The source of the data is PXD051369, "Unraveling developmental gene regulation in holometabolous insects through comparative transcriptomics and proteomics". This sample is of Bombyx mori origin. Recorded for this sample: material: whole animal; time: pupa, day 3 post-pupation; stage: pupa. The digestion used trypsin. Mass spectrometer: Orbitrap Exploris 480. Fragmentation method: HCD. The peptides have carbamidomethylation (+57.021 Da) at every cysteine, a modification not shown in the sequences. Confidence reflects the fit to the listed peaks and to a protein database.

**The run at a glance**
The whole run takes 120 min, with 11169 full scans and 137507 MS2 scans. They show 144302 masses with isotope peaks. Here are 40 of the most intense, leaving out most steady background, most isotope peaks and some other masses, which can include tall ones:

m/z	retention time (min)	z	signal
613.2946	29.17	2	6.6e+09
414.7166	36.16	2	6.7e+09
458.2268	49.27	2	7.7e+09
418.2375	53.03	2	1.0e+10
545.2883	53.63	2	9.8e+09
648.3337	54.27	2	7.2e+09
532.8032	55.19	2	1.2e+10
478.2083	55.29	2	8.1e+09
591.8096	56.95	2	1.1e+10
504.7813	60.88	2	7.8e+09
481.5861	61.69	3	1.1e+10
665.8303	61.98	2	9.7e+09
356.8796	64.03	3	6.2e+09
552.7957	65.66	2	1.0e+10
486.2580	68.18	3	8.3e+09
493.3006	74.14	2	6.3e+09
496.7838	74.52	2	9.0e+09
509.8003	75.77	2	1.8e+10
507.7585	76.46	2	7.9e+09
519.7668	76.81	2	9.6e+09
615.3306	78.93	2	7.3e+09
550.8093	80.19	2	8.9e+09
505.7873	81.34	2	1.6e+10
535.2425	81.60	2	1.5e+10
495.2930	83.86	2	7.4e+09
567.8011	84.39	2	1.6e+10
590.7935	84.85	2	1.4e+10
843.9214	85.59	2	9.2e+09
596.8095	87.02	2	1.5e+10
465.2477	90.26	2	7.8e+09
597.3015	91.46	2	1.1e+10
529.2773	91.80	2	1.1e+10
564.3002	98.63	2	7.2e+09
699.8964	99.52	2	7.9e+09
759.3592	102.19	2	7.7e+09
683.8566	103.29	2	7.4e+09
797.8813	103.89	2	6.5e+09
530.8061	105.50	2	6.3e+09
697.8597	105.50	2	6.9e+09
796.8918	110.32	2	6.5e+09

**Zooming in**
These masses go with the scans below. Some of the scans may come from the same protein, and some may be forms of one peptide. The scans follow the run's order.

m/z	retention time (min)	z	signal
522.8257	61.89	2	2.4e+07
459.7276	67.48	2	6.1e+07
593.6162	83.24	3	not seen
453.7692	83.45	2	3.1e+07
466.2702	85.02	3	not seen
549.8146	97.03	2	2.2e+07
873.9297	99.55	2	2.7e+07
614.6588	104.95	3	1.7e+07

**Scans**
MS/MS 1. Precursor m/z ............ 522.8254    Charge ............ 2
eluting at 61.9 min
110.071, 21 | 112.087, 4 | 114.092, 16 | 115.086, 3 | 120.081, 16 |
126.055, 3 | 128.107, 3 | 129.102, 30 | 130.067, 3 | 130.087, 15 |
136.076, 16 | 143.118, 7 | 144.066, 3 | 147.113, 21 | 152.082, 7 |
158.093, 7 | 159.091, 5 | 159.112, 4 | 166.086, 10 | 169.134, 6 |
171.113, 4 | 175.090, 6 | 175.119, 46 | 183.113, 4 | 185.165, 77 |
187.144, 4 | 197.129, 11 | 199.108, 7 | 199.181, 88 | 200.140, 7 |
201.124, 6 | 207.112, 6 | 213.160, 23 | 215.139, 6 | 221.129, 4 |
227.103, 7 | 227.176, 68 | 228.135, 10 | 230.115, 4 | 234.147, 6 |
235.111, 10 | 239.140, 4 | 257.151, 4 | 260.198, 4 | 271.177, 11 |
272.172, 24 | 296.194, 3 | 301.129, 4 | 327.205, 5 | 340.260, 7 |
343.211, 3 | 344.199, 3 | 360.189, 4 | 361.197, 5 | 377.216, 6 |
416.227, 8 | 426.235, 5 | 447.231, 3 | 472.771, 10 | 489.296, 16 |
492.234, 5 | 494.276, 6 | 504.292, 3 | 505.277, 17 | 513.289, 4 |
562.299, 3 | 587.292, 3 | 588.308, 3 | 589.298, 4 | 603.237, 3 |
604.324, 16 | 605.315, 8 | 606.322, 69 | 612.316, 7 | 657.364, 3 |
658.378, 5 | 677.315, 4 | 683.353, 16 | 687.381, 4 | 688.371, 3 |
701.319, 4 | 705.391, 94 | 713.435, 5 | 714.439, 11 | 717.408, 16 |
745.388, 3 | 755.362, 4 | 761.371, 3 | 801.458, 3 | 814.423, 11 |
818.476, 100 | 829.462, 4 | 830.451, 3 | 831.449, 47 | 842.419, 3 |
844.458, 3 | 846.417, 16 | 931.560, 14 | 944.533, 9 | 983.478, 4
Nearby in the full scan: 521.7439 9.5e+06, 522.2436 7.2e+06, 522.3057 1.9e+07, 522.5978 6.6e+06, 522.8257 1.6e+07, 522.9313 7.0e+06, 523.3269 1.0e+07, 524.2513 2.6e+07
Match: LLIVTQTTR (0.99)
From: HTH La-type RNA-binding domain-containing protein (A0A8R2R0S6)
Matched peaks:
- 112.087: immonium R-NH3
- 158.093: y1-NH3+
- 175.119: y1+
- 183.113: int. VT-H2O
- 199.181: a2+
- 201.124: int. VT
- 227.176: b2+
- 230.115: int. TQ
- 340.260: b3+
- 360.189: y3-NH3+
- 377.216: y3+
- 505.277: y4+
- 588.308: y5-H2O+
- 589.298: y5-NH3+
- 606.322: y5+
- 687.381: y6-H2O+
- 688.371: y6-NH3+
- 705.391: y6+
- 818.476: y7+
- 931.560: y8+
Probably mixed in: VLNLDKWR, charge 2, m/z 522.30; its peaks: b2+ 213.160, b3+ 327.205, y2+ 361.197, y3+ 489.296, y4+ 604.324, y5+ 717.408, y6+ 831.449, y7+ 944.533

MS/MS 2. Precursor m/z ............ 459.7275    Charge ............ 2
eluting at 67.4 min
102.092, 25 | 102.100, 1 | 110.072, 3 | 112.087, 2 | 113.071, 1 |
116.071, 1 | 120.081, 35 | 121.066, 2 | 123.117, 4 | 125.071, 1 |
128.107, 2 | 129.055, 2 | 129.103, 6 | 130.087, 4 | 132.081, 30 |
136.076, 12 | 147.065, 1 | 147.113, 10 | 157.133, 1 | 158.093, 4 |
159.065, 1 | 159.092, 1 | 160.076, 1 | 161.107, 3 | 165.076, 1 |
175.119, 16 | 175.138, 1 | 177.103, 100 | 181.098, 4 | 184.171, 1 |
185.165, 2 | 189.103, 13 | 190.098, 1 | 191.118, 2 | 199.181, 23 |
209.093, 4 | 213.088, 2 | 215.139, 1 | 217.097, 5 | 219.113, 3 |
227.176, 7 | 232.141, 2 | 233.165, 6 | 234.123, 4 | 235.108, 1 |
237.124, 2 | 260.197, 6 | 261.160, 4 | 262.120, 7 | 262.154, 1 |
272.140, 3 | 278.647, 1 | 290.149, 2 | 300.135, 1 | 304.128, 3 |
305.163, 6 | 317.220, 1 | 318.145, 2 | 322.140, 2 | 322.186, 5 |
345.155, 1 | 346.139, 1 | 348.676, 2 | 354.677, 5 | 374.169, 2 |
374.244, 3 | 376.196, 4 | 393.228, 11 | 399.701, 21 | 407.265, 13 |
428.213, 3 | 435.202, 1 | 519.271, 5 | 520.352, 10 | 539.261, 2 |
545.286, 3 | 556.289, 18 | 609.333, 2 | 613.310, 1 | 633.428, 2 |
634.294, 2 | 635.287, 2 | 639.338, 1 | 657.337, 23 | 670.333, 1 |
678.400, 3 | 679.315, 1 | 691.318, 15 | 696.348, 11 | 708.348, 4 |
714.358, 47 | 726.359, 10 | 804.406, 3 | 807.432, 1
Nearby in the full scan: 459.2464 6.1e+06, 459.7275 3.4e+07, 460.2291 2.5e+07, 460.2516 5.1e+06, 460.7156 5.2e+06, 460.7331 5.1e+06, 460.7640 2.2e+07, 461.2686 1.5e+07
Match: none found

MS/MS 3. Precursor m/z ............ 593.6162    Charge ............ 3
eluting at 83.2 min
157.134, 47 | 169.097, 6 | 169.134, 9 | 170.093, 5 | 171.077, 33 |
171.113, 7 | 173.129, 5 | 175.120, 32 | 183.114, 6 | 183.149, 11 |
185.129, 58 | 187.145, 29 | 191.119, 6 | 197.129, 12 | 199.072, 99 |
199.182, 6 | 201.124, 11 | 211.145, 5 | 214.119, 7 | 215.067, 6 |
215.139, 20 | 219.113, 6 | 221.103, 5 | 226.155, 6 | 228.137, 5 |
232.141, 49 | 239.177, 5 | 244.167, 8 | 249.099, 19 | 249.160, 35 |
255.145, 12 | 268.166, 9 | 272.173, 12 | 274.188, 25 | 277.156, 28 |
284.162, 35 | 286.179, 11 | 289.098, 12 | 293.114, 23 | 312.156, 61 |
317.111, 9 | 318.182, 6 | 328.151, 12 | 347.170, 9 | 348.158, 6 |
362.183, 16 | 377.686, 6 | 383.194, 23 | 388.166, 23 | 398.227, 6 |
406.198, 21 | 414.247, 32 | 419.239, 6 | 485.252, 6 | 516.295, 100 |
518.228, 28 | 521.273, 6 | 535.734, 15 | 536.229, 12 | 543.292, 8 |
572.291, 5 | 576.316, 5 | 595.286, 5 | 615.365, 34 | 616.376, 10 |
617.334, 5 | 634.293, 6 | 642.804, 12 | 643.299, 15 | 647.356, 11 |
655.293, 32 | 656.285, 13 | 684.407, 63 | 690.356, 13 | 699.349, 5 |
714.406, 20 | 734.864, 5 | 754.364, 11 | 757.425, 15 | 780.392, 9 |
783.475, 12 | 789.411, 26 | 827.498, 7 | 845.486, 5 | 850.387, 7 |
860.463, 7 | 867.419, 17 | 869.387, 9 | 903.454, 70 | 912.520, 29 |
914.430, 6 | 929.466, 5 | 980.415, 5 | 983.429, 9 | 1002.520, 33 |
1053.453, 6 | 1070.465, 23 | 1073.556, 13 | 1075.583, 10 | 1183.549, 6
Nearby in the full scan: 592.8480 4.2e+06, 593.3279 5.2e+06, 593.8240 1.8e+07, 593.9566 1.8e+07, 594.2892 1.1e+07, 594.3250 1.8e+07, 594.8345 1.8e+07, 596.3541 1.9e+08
Match: LFHSPEFACFEPAAR (0.90)
From: Uncharacterized protein (A0A8R2R7M9)
Matched peaks:
- 175.120: y1+
- 347.170: b6-H2O++
- 398.227: b3+
- 414.247: y4+
- 485.252: b4+
- 536.229: b9-H2O++
- 543.292: y5+
- 690.356: y6+
- 850.387: y7+
- 929.466: b8+

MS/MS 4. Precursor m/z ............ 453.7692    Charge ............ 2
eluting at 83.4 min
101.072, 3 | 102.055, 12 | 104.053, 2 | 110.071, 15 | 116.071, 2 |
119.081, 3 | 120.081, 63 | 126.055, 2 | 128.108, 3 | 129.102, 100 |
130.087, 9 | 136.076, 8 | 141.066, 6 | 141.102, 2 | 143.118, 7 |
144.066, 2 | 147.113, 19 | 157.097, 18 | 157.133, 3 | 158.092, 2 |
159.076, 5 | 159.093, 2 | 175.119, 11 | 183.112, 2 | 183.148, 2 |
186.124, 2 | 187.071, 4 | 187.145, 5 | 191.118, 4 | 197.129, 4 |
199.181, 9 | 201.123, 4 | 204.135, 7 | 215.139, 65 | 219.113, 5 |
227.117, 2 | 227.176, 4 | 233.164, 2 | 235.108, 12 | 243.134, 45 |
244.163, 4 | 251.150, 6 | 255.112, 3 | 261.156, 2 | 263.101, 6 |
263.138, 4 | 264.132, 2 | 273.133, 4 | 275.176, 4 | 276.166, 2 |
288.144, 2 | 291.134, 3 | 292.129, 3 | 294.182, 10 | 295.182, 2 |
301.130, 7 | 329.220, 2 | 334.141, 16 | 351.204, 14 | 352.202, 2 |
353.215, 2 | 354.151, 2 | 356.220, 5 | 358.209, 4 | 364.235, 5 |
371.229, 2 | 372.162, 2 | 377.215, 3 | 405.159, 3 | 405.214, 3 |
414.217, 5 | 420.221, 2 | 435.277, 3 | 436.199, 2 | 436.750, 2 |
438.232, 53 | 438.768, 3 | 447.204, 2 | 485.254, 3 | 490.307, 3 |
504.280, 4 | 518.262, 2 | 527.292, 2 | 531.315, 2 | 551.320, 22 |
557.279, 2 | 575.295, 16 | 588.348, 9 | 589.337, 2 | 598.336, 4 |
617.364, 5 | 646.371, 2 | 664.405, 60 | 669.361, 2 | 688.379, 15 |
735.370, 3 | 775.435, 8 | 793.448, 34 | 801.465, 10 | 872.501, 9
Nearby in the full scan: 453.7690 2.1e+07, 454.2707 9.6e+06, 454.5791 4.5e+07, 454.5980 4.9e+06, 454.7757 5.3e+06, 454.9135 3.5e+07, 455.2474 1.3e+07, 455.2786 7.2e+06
Match: LELISGFK (0.99)
From: HTH La-type RNA-binding domain-containing protein (A0A8R2R0S6)
Matched peaks:
- 102.055: immonium E
- 120.081: immonium F
- 129.102: y1-H2O+
- 130.087: y1-NH3+
- 147.113: y1+
- 183.112: int. IS-H2O
- 199.181: int. LI-CO
- 201.123: int. IS
- 215.139: a2+
- 227.176: int. LI
- 243.134: b2+
- 276.166: y5++
- 292.129: int. SGF
- 294.182: y2+
- 351.204: y3+
- 356.220: b3+
- 371.229: int. LISG
- 405.214: int. ISGF
- 420.221: y4-H2O+
- 438.232: y4+
- 551.320: y5+
- 664.405: y6+
- 775.435: y7-H2O+
- 793.448: y7+
Probably mixed in: GVADFAIIHYAGK, charge 3, m/z 454.58; its peaks: b2+ 157.097, y2+ 204.135, y5+ 575.295, y6+ 688.379, y7+ 801.465, y8+ 872.501

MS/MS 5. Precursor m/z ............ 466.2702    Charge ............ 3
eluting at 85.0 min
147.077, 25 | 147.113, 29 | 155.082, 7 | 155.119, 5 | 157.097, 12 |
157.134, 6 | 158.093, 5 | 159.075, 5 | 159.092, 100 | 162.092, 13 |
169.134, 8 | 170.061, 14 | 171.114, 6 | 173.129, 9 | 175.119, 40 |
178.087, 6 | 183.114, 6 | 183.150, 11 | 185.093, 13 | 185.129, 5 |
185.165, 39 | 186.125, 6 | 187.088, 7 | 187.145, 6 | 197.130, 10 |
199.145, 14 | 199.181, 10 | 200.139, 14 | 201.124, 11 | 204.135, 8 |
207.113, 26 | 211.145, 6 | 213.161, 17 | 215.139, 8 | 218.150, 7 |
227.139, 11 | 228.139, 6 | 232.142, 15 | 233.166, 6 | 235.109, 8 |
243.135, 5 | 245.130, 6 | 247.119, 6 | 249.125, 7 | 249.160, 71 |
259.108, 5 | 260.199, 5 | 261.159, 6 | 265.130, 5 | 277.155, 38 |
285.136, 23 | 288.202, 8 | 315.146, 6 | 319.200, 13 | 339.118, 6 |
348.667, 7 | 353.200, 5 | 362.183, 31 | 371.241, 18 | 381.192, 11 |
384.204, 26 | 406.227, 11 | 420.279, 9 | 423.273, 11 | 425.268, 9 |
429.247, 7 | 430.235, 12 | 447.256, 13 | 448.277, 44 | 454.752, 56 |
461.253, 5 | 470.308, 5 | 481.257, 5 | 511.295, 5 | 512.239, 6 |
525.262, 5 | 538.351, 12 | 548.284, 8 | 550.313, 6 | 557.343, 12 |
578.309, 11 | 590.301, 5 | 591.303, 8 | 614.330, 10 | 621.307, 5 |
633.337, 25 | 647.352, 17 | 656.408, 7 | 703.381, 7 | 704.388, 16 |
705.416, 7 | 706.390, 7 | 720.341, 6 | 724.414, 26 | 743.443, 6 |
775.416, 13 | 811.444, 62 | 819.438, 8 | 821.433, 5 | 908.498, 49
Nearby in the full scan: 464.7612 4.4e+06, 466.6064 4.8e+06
Match: YLVLPSGELHIR (0.99)
From: Hemolin (A0A8R2QWJ2)
Matched peaks:
- 158.093: y1-NH3+
- 175.119: y1+
- 249.160: a2+
- 277.155: b2+
- 288.202: y2+
- 406.227: y7++
- 425.268: y3+
- 454.752: y8++
- 511.295: y9++
- 538.351: y4+
- 724.414: y6+
- 811.444: y7+
- 908.498: y8+

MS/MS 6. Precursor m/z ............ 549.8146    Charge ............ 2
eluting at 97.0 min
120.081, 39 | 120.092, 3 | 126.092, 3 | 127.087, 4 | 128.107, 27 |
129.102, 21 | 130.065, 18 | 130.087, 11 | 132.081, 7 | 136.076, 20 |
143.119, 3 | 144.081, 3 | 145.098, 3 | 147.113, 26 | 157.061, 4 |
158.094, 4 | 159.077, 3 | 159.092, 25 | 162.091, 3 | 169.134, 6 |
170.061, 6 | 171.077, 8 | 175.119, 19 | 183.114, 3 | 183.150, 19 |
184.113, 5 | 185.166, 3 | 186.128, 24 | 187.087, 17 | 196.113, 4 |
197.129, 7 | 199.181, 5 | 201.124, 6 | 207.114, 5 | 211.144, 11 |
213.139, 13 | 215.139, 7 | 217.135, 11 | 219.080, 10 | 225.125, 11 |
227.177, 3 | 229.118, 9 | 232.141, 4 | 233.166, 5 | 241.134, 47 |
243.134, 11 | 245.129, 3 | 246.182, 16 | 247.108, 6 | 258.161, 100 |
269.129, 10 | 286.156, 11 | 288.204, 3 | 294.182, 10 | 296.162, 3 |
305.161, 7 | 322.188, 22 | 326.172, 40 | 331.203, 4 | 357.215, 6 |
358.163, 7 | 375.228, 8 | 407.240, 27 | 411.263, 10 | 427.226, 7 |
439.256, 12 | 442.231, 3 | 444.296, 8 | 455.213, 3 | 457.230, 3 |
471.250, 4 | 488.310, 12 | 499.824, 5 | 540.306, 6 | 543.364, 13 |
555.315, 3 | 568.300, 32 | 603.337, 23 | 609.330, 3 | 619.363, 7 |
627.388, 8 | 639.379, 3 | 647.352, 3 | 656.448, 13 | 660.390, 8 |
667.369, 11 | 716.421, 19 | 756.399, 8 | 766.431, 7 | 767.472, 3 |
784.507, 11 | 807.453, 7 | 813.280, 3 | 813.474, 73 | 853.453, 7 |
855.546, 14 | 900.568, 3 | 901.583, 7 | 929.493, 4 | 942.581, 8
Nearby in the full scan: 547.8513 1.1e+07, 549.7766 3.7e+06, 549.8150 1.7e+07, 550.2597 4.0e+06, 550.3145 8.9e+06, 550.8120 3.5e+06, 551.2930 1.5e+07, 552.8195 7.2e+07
Match: WVPLDIEVK (0.99)
From: HTH La-type RNA-binding domain-containing protein (A0A8R2R0S6)
Matched peaks:
- 129.102: y1-H2O+
- 130.087: y1-NH3+
- 147.113: y1+
- 159.092: immonium W
- 246.182: y2+
- 258.161: a2+
- 286.156: b2+
- 326.172: int. PLD
- 357.215: y3-H2O+
- 358.163: int. DIE
- 375.228: y3+
- 407.240: y7++
- 439.256: int. PLDI
- 457.230: int. DIEV
- 488.310: y4+
- 568.300: int. PLDIE
- 603.337: y5+
- 667.369: int. PLDIEV
- 716.421: y6+
- 813.474: y7+
- 853.453: b7+

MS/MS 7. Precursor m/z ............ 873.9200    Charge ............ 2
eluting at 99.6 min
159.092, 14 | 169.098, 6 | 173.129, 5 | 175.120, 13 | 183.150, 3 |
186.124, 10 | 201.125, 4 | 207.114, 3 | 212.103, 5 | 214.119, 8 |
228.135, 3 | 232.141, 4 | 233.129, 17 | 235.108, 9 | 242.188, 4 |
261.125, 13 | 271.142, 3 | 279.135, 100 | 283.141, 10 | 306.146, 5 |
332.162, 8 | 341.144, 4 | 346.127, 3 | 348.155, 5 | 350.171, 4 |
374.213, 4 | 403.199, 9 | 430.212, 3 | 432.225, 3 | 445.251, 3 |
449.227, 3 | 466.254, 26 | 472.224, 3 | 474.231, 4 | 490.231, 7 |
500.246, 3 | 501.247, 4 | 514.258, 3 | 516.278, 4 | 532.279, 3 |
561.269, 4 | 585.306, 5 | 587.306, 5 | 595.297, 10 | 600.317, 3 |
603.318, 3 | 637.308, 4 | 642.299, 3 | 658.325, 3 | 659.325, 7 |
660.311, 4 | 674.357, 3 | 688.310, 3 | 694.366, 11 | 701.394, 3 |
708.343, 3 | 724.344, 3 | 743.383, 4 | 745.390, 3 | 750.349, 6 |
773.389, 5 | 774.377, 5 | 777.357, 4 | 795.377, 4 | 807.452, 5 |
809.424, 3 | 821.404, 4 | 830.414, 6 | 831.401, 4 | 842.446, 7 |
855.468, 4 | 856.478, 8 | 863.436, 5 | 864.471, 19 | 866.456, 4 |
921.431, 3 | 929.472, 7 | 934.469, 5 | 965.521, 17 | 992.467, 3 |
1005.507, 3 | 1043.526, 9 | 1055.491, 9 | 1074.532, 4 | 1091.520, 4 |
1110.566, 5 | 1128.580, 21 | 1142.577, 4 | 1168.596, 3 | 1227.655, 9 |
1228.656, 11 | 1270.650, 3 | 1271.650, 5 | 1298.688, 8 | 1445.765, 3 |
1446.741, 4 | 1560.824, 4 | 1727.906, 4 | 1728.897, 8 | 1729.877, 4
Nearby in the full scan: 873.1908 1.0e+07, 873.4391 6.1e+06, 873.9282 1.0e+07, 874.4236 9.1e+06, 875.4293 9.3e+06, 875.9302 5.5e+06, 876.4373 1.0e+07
Match: no peptide assigned

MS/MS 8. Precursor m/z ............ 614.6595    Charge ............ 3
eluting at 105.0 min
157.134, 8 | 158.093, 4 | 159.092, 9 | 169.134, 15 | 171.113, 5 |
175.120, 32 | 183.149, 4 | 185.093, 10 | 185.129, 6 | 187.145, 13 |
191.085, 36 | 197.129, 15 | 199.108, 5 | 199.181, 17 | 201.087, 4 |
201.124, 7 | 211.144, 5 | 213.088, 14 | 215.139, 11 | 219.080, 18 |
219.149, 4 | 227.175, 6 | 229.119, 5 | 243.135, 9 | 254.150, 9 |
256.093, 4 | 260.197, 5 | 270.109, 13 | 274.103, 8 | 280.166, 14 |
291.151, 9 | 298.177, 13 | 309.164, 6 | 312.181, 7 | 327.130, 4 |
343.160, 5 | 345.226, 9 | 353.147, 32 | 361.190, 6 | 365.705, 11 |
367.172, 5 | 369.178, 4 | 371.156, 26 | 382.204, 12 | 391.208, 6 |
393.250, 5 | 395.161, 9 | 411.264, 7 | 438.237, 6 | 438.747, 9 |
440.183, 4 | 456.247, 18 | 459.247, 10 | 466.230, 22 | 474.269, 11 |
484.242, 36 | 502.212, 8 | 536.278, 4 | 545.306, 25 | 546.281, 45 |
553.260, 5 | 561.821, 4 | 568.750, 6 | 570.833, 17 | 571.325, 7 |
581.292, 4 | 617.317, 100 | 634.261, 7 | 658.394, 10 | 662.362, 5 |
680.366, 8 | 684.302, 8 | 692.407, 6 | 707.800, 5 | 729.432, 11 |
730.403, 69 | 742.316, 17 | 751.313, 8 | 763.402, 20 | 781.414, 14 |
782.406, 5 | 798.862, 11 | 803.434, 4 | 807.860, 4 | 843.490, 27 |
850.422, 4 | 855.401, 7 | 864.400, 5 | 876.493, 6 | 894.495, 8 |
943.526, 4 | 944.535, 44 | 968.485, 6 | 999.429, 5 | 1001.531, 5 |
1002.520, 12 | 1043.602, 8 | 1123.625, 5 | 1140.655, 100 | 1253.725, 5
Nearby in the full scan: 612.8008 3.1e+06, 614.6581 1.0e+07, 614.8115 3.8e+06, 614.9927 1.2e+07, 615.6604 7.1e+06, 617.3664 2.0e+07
Match: MSPDGTIPVTLIASFHR (0.99)
From: HTH La-type RNA-binding domain-containing protein (A0A8R2R0S6)
Matched peaks:
- 157.134: int. IA-CO
- 158.093: y1-NH3+
- 169.134: int. PV-CO
- 175.120: y1+
- 183.149: int. IP-CO
- 185.093: int. SP
- 185.129: int. IA
- 187.145: int. TI-CO
- 191.085: a2+
- 197.129: int. PV
- 199.181: int. LI-CO
- 201.124: int. VT
- 211.144: int. IP
- 213.088: int. PD
- 215.139: int. TI
- 219.080: b2+
- 227.175: int. LI
- 256.093: int. DGT-H2O
- 270.109: int. PDG
- 274.103: int. DGT
- 280.166: int. PVT-H2O
- 298.177: int. PVT
- 309.164: y5++
- 312.181: y2+
- 365.705: y6++
- 371.156: int. PDGT
- 411.264: int. TIPV
- 459.247: y3+
- 484.242: int. PDGTI
- 546.281: y4+
- 561.821: y10-H2O++
- 570.833: y10++
- 581.292: int. PDGTIP
- 617.317: y5+
- 684.302: b7-H2O+
- 730.403: y6+
- 803.434: y15-H2O++
- 843.490: y7+
- 944.535: y8+
- 1043.602: y9+
- 1123.625: y10-NH3+
- 1140.655: y10+

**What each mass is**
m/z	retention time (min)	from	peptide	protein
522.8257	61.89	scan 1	LLIVTQTTR	HTH La-type RNA-binding domain-containing protein (A0A8R2R0S6)
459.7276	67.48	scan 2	unlabelled	-
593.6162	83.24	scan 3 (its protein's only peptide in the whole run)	LFHSPEFACFEPAAR	Uncharacterized protein (A0A8R2R7M9) (rests on one peptide)
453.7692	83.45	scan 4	LELISGFK	HTH La-type RNA-binding domain-containing protein (A0A8R2R0S6)
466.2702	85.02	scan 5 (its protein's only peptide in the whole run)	YLVLPSGELHIR	Hemolin (A0A8R2QWJ2) (rests on one peptide)
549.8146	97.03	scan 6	WVPLDIEVK	HTH La-type RNA-binding domain-containing protein (A0A8R2R0S6)
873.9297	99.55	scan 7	unlabelled	-
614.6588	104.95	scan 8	MSPDGTIPVTLIASFHR	HTH La-type RNA-binding domain-containing protein (A0A8R2R0S6)

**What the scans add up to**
- Scans 1, 4, 6 and 8: 4 peptides of HTH La-type RNA-binding domain-containing protein (A0A8R2R0S6). These scans cover residues 273-281, 440-456, 477-484 and 817-825 of its 1263 residues.